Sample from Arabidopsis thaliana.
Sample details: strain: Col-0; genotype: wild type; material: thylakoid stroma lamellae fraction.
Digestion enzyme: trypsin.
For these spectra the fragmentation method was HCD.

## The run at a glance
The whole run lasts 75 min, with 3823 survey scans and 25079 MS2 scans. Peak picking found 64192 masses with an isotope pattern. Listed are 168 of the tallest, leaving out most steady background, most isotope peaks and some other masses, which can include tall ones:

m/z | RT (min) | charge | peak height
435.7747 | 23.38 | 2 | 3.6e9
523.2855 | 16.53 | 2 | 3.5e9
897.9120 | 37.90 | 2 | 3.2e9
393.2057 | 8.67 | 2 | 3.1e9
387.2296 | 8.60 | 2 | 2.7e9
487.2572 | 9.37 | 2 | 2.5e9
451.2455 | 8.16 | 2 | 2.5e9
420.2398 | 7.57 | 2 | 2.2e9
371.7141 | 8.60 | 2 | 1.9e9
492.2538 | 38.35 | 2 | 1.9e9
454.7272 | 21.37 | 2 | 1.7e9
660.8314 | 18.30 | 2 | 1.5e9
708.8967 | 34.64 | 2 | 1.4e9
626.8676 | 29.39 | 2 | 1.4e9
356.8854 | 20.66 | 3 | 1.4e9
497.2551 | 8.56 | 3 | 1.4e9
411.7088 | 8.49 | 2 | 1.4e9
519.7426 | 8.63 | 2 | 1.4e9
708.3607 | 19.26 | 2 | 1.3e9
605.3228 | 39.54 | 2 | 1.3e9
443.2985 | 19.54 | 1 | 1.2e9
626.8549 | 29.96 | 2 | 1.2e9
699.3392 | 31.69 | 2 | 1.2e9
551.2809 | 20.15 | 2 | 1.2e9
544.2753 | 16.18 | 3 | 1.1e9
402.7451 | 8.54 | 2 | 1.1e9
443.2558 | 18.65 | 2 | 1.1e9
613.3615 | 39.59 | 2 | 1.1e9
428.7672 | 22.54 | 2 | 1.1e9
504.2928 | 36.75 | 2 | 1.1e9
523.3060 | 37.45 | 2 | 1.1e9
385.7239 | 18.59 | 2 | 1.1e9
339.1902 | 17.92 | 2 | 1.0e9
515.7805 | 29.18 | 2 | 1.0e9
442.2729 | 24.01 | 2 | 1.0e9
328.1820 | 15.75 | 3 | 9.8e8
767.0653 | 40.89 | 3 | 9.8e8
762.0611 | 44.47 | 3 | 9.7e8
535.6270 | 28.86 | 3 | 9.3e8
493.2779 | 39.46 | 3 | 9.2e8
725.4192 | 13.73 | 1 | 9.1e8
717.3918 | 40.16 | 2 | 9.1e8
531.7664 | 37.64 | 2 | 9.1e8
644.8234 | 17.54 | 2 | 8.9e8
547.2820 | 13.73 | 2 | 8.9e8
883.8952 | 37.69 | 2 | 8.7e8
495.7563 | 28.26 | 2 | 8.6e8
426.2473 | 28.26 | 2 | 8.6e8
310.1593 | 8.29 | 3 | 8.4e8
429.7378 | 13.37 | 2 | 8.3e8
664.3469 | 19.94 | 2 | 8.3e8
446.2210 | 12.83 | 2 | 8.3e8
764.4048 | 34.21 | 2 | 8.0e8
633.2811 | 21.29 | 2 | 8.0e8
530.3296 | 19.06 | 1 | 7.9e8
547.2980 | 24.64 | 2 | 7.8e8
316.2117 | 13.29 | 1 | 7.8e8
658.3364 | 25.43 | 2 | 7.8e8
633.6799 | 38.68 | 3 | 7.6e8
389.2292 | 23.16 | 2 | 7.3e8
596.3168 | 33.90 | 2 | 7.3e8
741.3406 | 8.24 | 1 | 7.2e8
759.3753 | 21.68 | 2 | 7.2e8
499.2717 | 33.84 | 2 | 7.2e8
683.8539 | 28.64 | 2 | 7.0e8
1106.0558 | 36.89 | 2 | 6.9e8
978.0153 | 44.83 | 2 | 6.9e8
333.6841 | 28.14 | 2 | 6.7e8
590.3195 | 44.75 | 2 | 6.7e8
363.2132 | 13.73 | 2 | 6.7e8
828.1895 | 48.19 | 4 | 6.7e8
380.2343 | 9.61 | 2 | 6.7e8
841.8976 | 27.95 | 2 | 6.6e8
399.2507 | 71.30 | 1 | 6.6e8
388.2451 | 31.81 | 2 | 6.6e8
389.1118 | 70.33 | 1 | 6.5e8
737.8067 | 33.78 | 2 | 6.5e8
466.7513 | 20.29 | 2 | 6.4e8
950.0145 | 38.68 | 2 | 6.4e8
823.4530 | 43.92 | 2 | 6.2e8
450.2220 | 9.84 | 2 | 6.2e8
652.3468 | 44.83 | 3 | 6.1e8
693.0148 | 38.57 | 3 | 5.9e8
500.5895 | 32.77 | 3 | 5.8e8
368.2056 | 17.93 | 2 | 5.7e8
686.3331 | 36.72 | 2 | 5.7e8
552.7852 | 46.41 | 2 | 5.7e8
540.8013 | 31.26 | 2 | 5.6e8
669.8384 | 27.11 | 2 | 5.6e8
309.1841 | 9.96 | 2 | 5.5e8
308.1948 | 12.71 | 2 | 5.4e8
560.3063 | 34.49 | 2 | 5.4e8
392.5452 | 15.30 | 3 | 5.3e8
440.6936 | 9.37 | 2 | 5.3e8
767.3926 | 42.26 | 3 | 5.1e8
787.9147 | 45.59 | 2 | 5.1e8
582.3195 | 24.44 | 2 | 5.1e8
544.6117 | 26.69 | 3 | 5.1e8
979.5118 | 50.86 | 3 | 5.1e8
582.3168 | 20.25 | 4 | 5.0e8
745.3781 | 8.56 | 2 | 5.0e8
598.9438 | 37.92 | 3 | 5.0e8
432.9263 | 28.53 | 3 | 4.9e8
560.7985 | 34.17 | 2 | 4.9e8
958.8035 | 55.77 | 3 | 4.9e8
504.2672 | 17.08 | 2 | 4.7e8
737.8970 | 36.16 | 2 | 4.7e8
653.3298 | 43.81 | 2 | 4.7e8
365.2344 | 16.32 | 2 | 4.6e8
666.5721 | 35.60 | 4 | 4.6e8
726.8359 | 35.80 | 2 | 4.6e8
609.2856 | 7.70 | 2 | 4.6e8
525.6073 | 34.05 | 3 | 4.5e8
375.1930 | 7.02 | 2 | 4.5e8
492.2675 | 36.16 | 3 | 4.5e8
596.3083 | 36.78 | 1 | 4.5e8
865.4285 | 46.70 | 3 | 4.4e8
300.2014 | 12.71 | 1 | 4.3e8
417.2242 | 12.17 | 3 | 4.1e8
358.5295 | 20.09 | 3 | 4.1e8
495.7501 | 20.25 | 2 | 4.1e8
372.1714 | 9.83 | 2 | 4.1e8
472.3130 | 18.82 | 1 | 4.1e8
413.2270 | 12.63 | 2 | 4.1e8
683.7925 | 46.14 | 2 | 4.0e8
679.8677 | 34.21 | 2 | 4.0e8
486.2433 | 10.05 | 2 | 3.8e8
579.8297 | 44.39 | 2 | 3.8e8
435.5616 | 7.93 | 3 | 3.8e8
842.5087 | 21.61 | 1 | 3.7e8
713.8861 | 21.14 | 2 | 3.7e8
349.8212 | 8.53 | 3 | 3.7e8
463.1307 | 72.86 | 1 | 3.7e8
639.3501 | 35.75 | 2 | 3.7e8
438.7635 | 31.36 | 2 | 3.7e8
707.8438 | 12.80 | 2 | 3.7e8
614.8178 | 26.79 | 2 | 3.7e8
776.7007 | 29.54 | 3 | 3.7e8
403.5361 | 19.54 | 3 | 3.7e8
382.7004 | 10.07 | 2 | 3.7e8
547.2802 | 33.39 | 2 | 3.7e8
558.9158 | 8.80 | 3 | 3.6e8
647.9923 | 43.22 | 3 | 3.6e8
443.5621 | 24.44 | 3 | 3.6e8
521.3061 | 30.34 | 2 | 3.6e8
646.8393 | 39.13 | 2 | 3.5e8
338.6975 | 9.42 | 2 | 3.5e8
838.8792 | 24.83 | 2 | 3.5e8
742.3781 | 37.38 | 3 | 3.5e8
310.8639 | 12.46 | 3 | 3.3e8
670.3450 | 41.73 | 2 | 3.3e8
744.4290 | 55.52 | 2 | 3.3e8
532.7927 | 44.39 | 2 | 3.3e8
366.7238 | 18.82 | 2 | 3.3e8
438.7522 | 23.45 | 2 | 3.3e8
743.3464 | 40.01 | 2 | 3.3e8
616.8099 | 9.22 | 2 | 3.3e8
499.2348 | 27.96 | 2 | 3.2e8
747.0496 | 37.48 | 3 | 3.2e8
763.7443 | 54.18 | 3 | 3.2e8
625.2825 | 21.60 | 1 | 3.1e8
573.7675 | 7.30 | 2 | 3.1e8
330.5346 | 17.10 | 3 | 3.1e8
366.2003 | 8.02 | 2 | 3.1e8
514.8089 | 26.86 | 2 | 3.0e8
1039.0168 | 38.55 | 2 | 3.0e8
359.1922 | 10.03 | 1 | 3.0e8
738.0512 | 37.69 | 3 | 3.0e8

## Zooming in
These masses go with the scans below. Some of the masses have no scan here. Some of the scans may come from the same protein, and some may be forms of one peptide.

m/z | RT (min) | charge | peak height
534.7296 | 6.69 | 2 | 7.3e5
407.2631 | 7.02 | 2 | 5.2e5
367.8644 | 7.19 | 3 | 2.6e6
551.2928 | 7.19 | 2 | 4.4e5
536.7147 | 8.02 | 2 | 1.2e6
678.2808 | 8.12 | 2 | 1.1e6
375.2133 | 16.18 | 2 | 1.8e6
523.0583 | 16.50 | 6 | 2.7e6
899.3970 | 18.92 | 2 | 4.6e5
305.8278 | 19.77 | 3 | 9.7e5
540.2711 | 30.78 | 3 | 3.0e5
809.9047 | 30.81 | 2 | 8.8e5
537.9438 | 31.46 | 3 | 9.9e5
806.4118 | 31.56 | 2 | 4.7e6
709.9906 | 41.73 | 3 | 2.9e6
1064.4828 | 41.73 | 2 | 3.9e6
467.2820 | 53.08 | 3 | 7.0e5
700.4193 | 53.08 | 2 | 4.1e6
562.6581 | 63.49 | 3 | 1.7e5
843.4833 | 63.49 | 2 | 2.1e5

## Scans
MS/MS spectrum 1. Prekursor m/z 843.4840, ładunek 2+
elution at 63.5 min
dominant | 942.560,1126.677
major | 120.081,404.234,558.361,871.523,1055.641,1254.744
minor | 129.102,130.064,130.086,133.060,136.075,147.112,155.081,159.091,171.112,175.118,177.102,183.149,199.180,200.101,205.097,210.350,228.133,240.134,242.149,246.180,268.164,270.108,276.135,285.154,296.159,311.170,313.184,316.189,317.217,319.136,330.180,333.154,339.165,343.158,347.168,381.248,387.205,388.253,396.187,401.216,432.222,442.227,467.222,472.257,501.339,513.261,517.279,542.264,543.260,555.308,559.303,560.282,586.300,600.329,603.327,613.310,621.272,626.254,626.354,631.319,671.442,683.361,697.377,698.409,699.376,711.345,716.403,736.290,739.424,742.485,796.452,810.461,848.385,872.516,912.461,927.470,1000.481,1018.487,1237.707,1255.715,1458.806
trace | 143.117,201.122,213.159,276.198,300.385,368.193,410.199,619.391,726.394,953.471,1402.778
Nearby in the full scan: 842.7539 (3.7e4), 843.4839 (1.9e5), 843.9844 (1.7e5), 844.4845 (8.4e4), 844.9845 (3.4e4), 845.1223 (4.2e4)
Fragment assignments: y1 +K 147.112, y2 +V 246.180, y3 +A 317.217, y4 +A 388.253, y5 +L 501.339, y6 +G 558.361, y7 +L 671.442, y8 +A 742.485, y9 +E 871.523, y10 +A 942.560, y11 +I 1055.641, y12 +A 1126.677, y13 +Q 1254.744, b3 +GGI 228.133, b4 +G 285.154, b5 +F 432.222, b6 +Q 560.282, b7 +A 631.319, y1-H2O 129.102, y1-NH3 130.086, y13-NH3 1237.707, b6-H2O 542.264, b6-NH3 543.260, b7-H2O 613.310, b8-H2O 726.394, int. GI-CO 143.117, int. GI 171.112, int. GF-CO 177.102, int. QA 200.101, int. GF 205.097, int. ALG 242.149, int. FQ 276.135, int. QAI 313.184, int. GFQ 333.154, int. FQA 347.168, imm F 120.081
Interpretation: GGIGFQAIAEALGLAAVK
Confidence in the match: secure
Source protein: K(+) efflux antiporter 1, chloroplastic (KEA1, Q9ZTZ7)

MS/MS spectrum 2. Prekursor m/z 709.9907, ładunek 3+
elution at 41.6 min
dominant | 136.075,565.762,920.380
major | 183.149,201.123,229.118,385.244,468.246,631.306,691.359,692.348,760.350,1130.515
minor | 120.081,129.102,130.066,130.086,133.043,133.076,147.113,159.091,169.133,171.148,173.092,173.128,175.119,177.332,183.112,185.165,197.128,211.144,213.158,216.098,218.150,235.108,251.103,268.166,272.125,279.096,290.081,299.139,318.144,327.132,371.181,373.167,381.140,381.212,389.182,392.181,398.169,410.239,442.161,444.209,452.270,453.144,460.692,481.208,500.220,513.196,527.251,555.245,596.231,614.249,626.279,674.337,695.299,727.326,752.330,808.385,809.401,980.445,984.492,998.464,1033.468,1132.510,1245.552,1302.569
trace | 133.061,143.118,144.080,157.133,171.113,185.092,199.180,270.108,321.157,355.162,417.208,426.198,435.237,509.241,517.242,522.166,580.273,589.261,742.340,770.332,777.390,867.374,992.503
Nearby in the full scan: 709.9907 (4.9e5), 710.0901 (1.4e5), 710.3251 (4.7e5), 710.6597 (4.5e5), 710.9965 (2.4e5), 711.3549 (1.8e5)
Fragment assignments: y1 +K 147.113, y2 +A 218.150, y3 +Y 381.212, y4 +S 468.246, y5 +Y 631.306, y6 +E 760.350, y7 +C(cam) 920.380, y7(2+) 460.692, y8 +L 1033.468, y8(2+) 517.242, y9 +P 1130.515, y9(2+) 565.762, y10 +D 1245.552, y11 +G 1302.569, b2 +ID 229.118, b3 +Y 392.181, b4 +Y 555.245, b5 +A 626.279, b6 +T 727.326, y1-H2O 129.102, y1-NH3 130.086, y6-H2O 742.340, b7-H2O 808.385, b9-H2O 980.445, a2 201.123, a4 527.251, int. AT 173.092, int. PL-CO 183.149, int. PL 211.144, int. YA 235.108, int. YS 251.103, int. GDP 270.108, int. VGD 272.125, int. DY 279.096, int. C(cam)E 290.081, int. YY-CO 299.139, int. YY 327.132, int. YYA 398.169, int. DYY 442.161, int. C(cam)EY 453.144, int. PLC(cam)E 500.220, int. DYYA 513.196, imm C(cam) 133.043, imm Y 136.075
Interpretation: IDYYATVGDPLC(cam)EYSYAK
Confidence in the match: secure
Source protein: Photosynthetic NDH subunit of lumenal location 4, chloroplastic (PNSL4, Q9SCY3)

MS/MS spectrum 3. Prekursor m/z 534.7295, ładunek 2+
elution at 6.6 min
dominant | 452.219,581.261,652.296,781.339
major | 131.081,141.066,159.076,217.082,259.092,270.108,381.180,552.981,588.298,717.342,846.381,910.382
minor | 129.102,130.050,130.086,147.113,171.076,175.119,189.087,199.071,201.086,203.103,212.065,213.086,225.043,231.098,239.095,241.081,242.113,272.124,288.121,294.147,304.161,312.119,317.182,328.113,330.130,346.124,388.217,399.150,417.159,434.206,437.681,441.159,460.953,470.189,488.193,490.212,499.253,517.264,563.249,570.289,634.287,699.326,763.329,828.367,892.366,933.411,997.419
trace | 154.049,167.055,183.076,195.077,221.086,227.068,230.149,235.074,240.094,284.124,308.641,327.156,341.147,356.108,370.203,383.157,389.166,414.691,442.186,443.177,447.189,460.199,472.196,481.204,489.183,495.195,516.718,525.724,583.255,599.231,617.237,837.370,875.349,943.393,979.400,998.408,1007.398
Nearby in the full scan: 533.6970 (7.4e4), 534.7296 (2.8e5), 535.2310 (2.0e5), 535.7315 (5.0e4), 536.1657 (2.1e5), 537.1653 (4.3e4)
Fragment assignments: y1 +K 147.113, y2 +M(ox) 294.147, y3 +S 381.180, y4 +A 452.219, y5 +E 581.261, y6 +A 652.296, y7 +E 781.339, y8 +E 910.382, y9 +S 997.419, b2 +AS 159.076, b3 +E 288.121, b4 +E 417.159, b5 +A 488.193, b6 +E 617.237, y1-H2O 129.102, y1-NH3 130.086, y2-CH4SO 230.149, y3-CH4SO 317.182, y4-CH4SO 388.217, y4-H2O 434.206, y5-CH4SO 517.264, y5-H2O 563.249, y6-CH4SO 588.298, y6-H2O 634.287, y7-CH4SO 717.342, y7-H2O 763.329, y8-CH4SO 846.381, y8-H2O 892.366, y8-NH3(2+) 447.189, y9-CH4SO 933.411, y9-H2O 979.400, y9-H2O(2+) 490.212, b2-H2O 141.066, b3-H2O 270.108, b4-H2O 399.150, b5-H2O 470.189, b6-H2O 599.231, a2 131.081, a4 389.166, p-H2O(2+) 525.724, int. EA-H2O 183.076, int. SE-CO 189.087, int. SE-H2O 199.071, int. EA 201.086, int. SE 217.082, int. EE-CO 231.098, int. SM(ox) 235.074, int. EE-H2O 241.081, int. EE 259.092, int. AEA 272.124, int. EEA-H2O 312.119, int. SEE-H2O 328.113, int. EEA 330.130, int. SEE 346.124
Interpretation: ASEEAEASM(ox)K
Confidence in the match: secure
Source protein: AT3G45050 protein (At3g45050, B9DG54)

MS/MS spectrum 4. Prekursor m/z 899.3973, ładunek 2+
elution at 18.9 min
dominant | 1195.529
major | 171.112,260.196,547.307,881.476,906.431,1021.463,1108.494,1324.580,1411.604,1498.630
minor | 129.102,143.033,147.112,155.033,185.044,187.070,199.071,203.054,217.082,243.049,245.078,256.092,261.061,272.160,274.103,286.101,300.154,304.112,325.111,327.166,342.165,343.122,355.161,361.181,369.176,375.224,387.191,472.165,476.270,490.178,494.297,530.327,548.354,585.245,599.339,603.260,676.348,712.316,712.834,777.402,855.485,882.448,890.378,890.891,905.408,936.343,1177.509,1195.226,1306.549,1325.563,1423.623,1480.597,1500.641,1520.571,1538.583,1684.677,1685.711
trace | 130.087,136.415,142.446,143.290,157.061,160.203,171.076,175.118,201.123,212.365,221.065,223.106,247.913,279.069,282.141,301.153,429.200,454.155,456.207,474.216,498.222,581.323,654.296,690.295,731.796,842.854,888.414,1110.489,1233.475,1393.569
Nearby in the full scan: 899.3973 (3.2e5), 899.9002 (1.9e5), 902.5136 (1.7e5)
Fragment assignments: y1 +K 147.112, y2 +L 260.196, y3 +D 375.224, y4 +T 476.270, y5 +A 547.307, y6 +E 676.348, y7 +T 777.402, y8 +E 906.431, y9 +D 1021.463, y10 +S 1108.494, y11 +S 1195.529, y12 +E 1324.580, y13 +S 1411.604, y14 +S 1498.630, y16(2+) +GE 842.854, b2 +IG 171.112, b3 +E 300.154, b4 +S 387.191, b5 +S 474.216, b6 +E 603.260, b7 +S 690.295, b15 1538.583, y1-H2O 129.102, y1-NH3 130.087, y11-H2O 1177.509, y12-H2O 1306.549, b3-H2O 282.141, b4-H2O 369.176, b5-H2O 456.207, b6-H2O 585.245, b12-H2O 1233.475, b15-H2O 1520.571, a3 272.160, p-NH3(2+) 890.891, int. GE 187.070, int. ES-H2O 199.071, int. ES 217.082, int. DE 245.078, int. GES-H2O 256.092, int. GES 274.103, int. ESS-H2O 286.101, int. ESS 304.112
Interpretation: IGESSESSDETEATDLK
Confidence in the match: secure
Source protein: K(+) efflux antiporter 1, chloroplastic (KEA1, Q9ZTZ7)

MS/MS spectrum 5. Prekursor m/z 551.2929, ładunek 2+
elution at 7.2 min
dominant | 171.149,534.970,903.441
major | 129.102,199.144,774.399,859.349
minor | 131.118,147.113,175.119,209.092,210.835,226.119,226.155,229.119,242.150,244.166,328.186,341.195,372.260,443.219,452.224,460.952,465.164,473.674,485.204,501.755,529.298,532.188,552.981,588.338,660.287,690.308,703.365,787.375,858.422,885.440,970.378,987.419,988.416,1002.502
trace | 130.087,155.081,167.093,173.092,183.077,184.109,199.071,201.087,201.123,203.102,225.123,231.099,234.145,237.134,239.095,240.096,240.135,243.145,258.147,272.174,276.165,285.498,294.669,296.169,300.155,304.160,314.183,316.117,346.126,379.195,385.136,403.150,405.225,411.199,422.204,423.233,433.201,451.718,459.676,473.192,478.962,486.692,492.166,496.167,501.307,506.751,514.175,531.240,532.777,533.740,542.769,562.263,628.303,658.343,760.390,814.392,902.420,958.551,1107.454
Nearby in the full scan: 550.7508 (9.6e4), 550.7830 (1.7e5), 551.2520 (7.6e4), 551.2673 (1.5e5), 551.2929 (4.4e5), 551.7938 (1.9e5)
Fragment assignments: y1 +K 147.113, y2 +P 244.166, y3 +K 372.260, y4 +E 501.307, y5 +S 588.338, y5(2+) 294.669, y6 +D 703.365, y7 +A 774.399, y8 +E 903.441, y8(2+) 452.224, y9 +V 1002.502, y9(2+) 501.755, b2 +VV 199.144, b3 +E 328.186, b8 858.422, y1-H2O 129.102, y1-NH3 130.087, y2-H2O 226.155, y7-NH3(2+) 379.195, y8-H2O 885.440, y8-H2O(2+) 443.219, a2 171.149, int. EA-CO 173.092, int. EA-H2O 183.077, int. EA 201.087, int. VE-CO 201.123, int. VE 229.119, int. EK-H2O 240.135, int. EK 258.147, int. VEA 300.155, int. EAD 316.117
Interpretation: VVEADSEKPK
Confidence in the match: secure
Source protein: K(+) efflux antiporter 1, chloroplastic (KEA1, Q9ZTZ7)

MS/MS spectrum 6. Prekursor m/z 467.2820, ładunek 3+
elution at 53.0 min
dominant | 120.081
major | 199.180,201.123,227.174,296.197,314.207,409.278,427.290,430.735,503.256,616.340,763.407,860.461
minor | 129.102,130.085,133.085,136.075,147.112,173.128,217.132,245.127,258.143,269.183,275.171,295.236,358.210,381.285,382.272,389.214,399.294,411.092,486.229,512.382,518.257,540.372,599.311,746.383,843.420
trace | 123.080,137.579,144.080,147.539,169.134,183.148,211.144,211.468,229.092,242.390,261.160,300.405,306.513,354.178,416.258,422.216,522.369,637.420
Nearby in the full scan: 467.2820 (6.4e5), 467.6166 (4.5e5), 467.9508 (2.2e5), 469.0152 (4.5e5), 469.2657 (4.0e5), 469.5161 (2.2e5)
Fragment assignments: y1 +K 147.112, y2 +Q 275.171, y3 +N 389.214, y4 +N 503.256, y5 +L 616.340, y6 +F 763.407, y7 +P 860.461, y7(2+) 430.735, b2 +IL 227.174, b3 +S 314.207, b4 +L 427.290, b5 +L 540.372, y1-H2O 129.102, y1-NH3 130.085, y2-NH3 258.143, y4-NH3 486.229, y5-NH3 599.311, y6-NH3 746.383, b3-H2O 296.197, b4-H2O 409.278, b5-H2O 522.369, a2 199.180, a4 399.294, a5 512.382, int. LS-CO 173.128, int. LP-CO 183.148, int. LS 201.123, int. LP 211.144, int. PF-CO 217.132, int. NN 229.092, int. PF 245.127, int. FL 261.160, int. LPF 358.210, imm F 120.081
Interpretation: ILSLLPFLNNQK
Confidence in the match: secure
Source protein: Small ribosomal subunit protein bS18c (rps18, P56807)

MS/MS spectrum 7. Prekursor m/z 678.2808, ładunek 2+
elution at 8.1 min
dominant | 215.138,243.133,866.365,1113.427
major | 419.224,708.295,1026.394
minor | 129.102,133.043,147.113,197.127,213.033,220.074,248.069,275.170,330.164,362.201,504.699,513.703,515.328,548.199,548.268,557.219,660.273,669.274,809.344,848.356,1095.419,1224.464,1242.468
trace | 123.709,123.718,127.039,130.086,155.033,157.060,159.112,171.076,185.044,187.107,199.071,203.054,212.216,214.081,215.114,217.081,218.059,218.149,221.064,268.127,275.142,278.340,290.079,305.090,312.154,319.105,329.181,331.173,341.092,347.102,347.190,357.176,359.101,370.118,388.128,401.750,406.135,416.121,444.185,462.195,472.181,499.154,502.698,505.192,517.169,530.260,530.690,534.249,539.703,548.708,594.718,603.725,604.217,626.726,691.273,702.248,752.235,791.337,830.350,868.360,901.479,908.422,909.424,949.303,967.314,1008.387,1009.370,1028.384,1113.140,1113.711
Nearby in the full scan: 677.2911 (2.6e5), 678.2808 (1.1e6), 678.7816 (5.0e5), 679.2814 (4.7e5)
Fragment assignments: y1 +K 147.113, y2 +A 218.149, y3 +G 275.170, y4 +S 362.201, y5 +G 419.224, y6 +E 548.268, y7 +C(cam) 708.295, y8 +T 809.344, y9 +G 866.365, y10 +C(cam) 1026.394, y10(2+) 513.703, y11 +S 1113.427, y11(2+) 557.219, y12 +E 1242.468, b2 +LE 243.133, b3 +S 330.164, y1-H2O 129.102, y1-NH3 130.086, y6-H2O 530.260, y7-NH3 691.273, y8-H2O 791.337, y9-H2O 848.356, y10-H2O 1008.387, y10-NH3 1009.370, y10-H2O(2+) 504.699, y10-NH3(2+) 505.192, y11-H2O 1095.419, y11-NH3(2+) 548.708, y12-H2O 1224.464, b3-H2O 312.154, b4-H2O 472.181, a2 215.138, p-H2O(2+) 669.274, int. ES-H2O 199.071, int. ES 217.081, int. C(cam)G 218.059, int. SC(cam)-CO 220.074, int. SC(cam) 248.069, int. C(cam)E 290.079, int. SC(cam)G 305.090, int. C(cam)GT 319.105, int. C(cam)EG 347.102, int. SC(cam)GT 406.135, imm C(cam) 133.043
Interpretation: LESC(cam)GTC(cam)EGSGAK
Confidence in the match: secure
Source protein: Chaperone protein dnaJ A6, chloroplastic (DJA6, Q9SJZ7)

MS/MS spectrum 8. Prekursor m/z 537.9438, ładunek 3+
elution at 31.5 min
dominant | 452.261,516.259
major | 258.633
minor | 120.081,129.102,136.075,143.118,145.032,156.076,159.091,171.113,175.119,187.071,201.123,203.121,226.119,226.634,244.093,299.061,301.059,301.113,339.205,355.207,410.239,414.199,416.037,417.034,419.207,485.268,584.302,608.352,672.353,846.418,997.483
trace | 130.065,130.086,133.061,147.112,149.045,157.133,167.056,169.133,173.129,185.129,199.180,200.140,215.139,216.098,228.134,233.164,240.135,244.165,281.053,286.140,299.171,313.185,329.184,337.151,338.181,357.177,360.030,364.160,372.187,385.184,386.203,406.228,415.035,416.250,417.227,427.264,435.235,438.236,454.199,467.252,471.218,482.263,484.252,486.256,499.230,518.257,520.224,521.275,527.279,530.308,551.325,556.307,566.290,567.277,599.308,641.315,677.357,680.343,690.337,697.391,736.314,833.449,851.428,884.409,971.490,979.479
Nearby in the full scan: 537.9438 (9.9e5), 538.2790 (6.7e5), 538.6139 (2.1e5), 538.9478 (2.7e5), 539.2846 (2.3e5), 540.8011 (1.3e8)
Fragment assignments: y1 +R 175.119, y3 +PM(ox) 419.207, y4 +P 516.259, y4(2+) 258.633, y6 +GV 672.353, b2 +GL 171.113, b3 +D 286.140, b4 +Q 414.199, b5 +G 471.218, b6 +I 584.302, b7 +L 697.391, b11 997.483, y3-CH4SO 355.207, y4-CH4SO 452.261, y4-NH3 499.230, y4-CH4SO(2+) 226.634, y6-CH4SO 608.352, b5-NH3 454.199, b6-H2O 566.290, b6-NH3 567.277, b11-H2O 979.479, a2 143.118, a4 386.203, a6 556.307, int. LGG 228.134, int. GGE 244.093, int. QGI 299.171, int. DQG 301.113, int. LDQ 357.177
Interpretation: GLDQGILGGEGVPPM(ox)R
Confidence in the match: secure
Source protein: Photosynthetic NDH subunit of lumenal location 4, chloroplastic (PNSL4, Q9SCY3)

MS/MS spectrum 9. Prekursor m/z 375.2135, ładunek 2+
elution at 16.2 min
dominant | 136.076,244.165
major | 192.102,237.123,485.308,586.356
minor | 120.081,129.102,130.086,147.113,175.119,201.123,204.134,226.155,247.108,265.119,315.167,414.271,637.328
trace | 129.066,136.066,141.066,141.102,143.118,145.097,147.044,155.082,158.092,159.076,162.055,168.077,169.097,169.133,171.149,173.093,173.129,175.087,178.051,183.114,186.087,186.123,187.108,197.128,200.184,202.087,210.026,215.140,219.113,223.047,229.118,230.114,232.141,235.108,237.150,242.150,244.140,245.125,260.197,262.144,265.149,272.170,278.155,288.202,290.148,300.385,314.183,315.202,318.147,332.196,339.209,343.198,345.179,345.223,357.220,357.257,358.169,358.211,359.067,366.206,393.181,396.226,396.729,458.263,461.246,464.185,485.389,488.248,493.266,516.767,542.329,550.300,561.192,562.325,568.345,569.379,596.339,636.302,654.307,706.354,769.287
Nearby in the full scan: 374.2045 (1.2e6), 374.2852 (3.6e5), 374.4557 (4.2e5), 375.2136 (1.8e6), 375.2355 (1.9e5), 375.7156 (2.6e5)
Fragment assignments: y1 +K 147.113, y2 +P 244.165, y4 +GL 414.271, y5 +A 485.308, y6 +T 586.356, b2 +YT 265.119, b4 +AG 393.181, y1-H2O 129.102, y1-NH3 130.086, y2-H2O 226.155, y6-H2O 568.345, b2-H2O 247.108, b3-H2O 318.147, b5-H2O 488.248, a2 237.123, p-H2O(2+) 366.206, int. AG 129.066, int. TA-CO 145.097, int. TA-H2O 155.082, int. TA 173.093, int. TAG 230.114, int. AGL 242.150, int. TAGL 343.198, imm Y 136.076
Interpretation: YTAGLPK
Confidence in the match: secure
Source protein: AT3G45050 protein (At3g45050, B9DG54)

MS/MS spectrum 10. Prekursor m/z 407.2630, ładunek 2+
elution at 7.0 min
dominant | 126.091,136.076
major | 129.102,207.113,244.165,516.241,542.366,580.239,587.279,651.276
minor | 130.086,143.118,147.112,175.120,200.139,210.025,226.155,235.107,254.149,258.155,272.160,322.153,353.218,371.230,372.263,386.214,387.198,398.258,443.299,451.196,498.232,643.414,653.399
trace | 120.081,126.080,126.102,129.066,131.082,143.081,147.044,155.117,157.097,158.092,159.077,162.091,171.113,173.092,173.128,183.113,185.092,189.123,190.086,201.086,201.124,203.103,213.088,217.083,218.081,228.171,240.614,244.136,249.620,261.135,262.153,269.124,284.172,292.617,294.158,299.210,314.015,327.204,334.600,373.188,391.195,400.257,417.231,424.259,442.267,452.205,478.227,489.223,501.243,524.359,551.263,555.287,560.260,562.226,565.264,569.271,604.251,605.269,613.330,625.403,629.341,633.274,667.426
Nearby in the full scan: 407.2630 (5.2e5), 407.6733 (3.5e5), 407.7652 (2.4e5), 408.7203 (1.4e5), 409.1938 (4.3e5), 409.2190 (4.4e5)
Fragment assignments: y1 +K 147.112, y2 +P 244.165, y3 +K 372.263, y4 +A 443.299, y5 +V 542.366, b2 +AT 173.092, b3 +V 272.160, b4 +V 371.230, b5 +A 442.267, b7 +KP 667.426, y1-H2O 129.102, y1-NH3 130.086, y2-H2O 226.155, b3-H2O 254.149, b4-H2O 353.218, b5-H2O 424.259, p-H2O(2+) 398.258
Interpretation: ATVVAKPK
Confidence in the match: secure
Source protein: Histone H1.2 (At2g30620, P26569)

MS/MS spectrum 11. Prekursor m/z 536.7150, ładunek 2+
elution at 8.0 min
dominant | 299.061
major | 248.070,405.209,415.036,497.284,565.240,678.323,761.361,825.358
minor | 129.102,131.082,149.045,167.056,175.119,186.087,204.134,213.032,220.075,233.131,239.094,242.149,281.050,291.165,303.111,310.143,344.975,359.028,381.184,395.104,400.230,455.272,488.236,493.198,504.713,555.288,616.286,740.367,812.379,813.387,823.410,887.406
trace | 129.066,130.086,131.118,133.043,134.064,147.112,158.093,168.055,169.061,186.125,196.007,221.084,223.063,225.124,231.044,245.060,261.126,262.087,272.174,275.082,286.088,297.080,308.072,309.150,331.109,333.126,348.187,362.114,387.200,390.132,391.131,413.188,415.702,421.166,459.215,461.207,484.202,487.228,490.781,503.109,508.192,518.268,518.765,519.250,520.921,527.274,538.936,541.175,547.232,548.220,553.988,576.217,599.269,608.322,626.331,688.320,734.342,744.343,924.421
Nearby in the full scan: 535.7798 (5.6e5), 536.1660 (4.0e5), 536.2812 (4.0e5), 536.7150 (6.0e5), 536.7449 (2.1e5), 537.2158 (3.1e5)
Fragment assignments: y1 +K 147.112, y2 +G 204.134, y3 +S 291.165, y4 +G 348.187, y5 +G 405.209, y6 +C(cam) 565.240, y7 +I 678.323, y8 +M(ox) 825.358, y8(2+) 413.188, y9(2+) +C(cam) 493.198, b2 +SC(cam) 248.070, b3 +M(ox) 395.104, b4 +I 508.192, y1-H2O 129.102, y1-NH3 130.086, y2-H2O 186.125, y5-H2O 387.200, y6-H2O 547.232, y8-CH4SO 761.361, y8-CH4SO(2+) 381.184, b3-CH4SO 331.109, a2 220.075, p-CH4SO(2+) 504.713, int. C(cam)GG 275.082, int. C(cam)GGS 362.114, imm C(cam) 133.043
Interpretation: SC(cam)M(ox)IC(cam)GGSGK
Confidence in the match: secure
Source protein: AT3G45050 protein (At3g45050, B9DG54)

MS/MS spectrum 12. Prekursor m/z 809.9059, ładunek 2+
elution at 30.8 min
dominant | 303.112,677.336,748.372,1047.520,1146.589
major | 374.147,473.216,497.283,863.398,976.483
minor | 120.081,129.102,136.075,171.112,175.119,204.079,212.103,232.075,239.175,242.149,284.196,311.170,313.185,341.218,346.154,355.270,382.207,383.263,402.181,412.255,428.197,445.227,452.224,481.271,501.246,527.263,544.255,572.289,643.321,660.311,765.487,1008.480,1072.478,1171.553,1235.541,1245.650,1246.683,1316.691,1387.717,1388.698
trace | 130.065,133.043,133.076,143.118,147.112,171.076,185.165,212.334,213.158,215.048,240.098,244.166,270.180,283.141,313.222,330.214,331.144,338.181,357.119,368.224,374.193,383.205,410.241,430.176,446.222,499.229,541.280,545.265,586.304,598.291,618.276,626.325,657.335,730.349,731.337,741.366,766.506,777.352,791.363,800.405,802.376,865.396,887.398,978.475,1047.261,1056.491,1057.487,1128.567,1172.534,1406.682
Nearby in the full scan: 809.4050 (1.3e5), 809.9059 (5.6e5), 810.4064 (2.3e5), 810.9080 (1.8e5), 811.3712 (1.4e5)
Fragment assignments: y1 +R 175.119, y2 +Y 338.181, y3 +N 452.224, y6 +PGA 677.336, y7 +A 748.372, y8 +D 863.398, y9 +L 976.483, y10 +A 1047.520, y11 +V 1146.589, y12 +V 1245.650, y13 +A 1316.691, b2 +AC(cam) 232.075, b3 +A 303.112, b4 +A 374.147, b5 +V 473.216, b6 +V 572.289, b7 +A 643.321, y6-NH3 660.311, y11-H2O 1128.567, a2 204.079, a4 346.154, int. AV-CO 143.118, int. AV 171.112, int. AAV 242.149, int. AVV 270.180, int. VAL 284.196, int. AAVV 341.218, int. VVAL 383.263, int. C(cam)AAV 402.181, imm C(cam) 133.043, imm Y 136.075
Interpretation: AC(cam)AAVVALDAPGANYR
Confidence in the match: secure
Source protein: K(+) efflux antiporter 1, chloroplastic (KEA1, Q9ZTZ7)

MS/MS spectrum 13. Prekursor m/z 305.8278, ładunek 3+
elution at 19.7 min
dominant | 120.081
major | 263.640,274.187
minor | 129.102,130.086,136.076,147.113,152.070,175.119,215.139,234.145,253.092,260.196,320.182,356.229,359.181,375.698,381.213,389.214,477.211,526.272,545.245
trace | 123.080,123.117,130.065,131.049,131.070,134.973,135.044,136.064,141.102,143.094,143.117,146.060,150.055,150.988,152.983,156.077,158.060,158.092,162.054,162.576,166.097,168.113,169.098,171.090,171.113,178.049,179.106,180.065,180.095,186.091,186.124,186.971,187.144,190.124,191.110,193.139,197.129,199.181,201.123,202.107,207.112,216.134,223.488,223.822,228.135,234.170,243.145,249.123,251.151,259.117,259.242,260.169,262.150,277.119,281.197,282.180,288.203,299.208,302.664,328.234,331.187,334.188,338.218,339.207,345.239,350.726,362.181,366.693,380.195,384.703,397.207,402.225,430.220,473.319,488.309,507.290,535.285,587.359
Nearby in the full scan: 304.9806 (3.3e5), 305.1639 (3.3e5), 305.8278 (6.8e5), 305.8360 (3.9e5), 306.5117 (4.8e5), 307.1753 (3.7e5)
Fragment assignments: y1 +R 175.119, y2 +V 274.187, y3 +D 389.214, y4 +H 526.272, y4(2+) 263.640, y5(2+) +L 320.182, y6(2+) +E 384.703, b2 +FE 277.119, y1-NH3 158.092, y6-H2O(2+) 375.698, a2 249.123, int. LH 251.151, int. HD 253.092, int. ELH-H2O 362.181, int. ELH 380.195, imm F 120.081
Interpretation: FELHDVR
Confidence in the match: secure
Source protein: K(+) efflux antiporter 1, chloroplastic (KEA1, Q9ZTZ7)

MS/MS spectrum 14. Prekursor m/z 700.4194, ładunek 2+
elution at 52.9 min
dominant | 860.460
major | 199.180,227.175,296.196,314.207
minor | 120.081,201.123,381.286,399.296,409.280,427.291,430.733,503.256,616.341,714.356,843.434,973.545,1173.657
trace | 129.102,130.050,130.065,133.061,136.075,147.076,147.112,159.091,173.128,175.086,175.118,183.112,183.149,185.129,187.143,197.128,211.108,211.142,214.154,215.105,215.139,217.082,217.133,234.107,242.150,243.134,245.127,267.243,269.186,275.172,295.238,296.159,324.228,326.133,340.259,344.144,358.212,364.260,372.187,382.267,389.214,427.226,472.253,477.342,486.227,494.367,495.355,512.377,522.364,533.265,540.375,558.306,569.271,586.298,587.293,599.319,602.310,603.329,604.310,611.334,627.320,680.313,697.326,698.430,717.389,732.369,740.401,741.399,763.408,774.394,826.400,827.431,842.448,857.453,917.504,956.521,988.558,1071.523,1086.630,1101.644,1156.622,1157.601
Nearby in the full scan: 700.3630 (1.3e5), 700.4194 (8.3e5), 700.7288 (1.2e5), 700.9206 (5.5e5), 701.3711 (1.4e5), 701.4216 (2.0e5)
The same neutral mass as scan 6, in a different charge state and at about the same time. The peaks in common include scan 6's y1, y2, y3, y4, y5, y6, y7 and y7(2+).
Fragment assignments: y1 +K 147.112, y2 +Q 275.172, y3 +N 389.214, y4 +N 503.256, y5 +L 616.341, y6 +F 763.408, y7 +P 860.460, y7(2+) 430.733, y8 +L 973.545, y9 +L 1086.630, y10 +S 1173.657, b2 +IL 227.175, b3 +S 314.207, b4 +L 427.291, b5 +L 540.375, y1-H2O 129.102, y3-NH3 372.187, y4-NH3 486.227, y5-NH3 599.319, y7-NH3 843.434, y8-NH3 956.521, b3-H2O 296.196, b4-H2O 409.280, b5-H2O 522.364, a2 199.180, a4 399.296, a5 512.377, int. LS-CO 173.128, int. LS-H2O 183.112, int. LP-CO 183.149, int. LS 201.123, int. LP 211.142, int. PF-CO 217.133, int. PF 245.127, int. LLP 324.228, int. LPF 358.212, int. PFLN 472.253, int. PFLNN 586.298, int. PFLNNQ 714.356, imm F 120.081
Interpretation: ILSLLPFLNNQK
Confidence in the match: secure
Source protein: Small ribosomal subunit protein bS18c (rps18, P56807)

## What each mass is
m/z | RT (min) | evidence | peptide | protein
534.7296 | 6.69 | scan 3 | ASEEAEASM(ox)K | AT3G45050 protein (B9DG54)
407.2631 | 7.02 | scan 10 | ATVVAKPK | At2g30620
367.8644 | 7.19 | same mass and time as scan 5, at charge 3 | VVEADSEKPK | KEA1
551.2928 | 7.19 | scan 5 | VVEADSEKPK | KEA1
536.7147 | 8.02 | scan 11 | SC(cam)M(ox)IC(cam)GGSGK | AT3G45050 protein (B9DG54)
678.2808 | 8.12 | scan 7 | LESC(cam)GTC(cam)EGSGAK | DJA6
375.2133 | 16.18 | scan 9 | YTAGLPK | AT3G45050 protein (B9DG54)
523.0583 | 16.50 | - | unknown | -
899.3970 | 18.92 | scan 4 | IGESSESSDETEATDLK | KEA1
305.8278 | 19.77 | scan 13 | FELHDVR | KEA1
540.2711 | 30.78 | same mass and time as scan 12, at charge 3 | AC(cam)AAVVALDAPGANYR | KEA1
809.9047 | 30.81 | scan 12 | AC(cam)AAVVALDAPGANYR | KEA1
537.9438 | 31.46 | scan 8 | GLDQGILGGEGVPPM(ox)R | PNSL4
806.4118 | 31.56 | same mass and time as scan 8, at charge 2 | GLDQGILGGEGVPPM(ox)R | PNSL4
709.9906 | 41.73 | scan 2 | IDYYATVGDPLC(cam)EYSYAK | PNSL4
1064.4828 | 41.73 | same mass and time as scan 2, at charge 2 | IDYYATVGDPLC(cam)EYSYAK | PNSL4
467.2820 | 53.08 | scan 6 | ILSLLPFLNNQK | rps18
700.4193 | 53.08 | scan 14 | ILSLLPFLNNQK | rps18
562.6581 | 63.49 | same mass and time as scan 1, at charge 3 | GGIGFQAIAEALGLAAVK | KEA1
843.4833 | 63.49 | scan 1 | GGIGFQAIAEALGLAAVK | KEA1

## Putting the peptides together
- Scans 1, 4, 5, 12 and 13: 5 peptides of K(+) efflux antiporter 1, chloroplastic (KEA1, Q9ZTZ7). These scans cover residues 114-130, 440-449, 761-778, 976-982 and 1060-1075 of its 1193 residues.
- Scans 2 and 8: 2 peptides of Photosynthetic NDH subunit of lumenal location 4, chloroplastic (PNSL4, Q9SCY3). These scans cover residues 76-93 and 151-166 of its 217 residues.
- Scans 3, 9 and 11: 3 peptides of AT3G45050 protein (At3g45050, B9DG54). These scans cover residues 75-84, 127-133 and 146-155 of its 158 residues.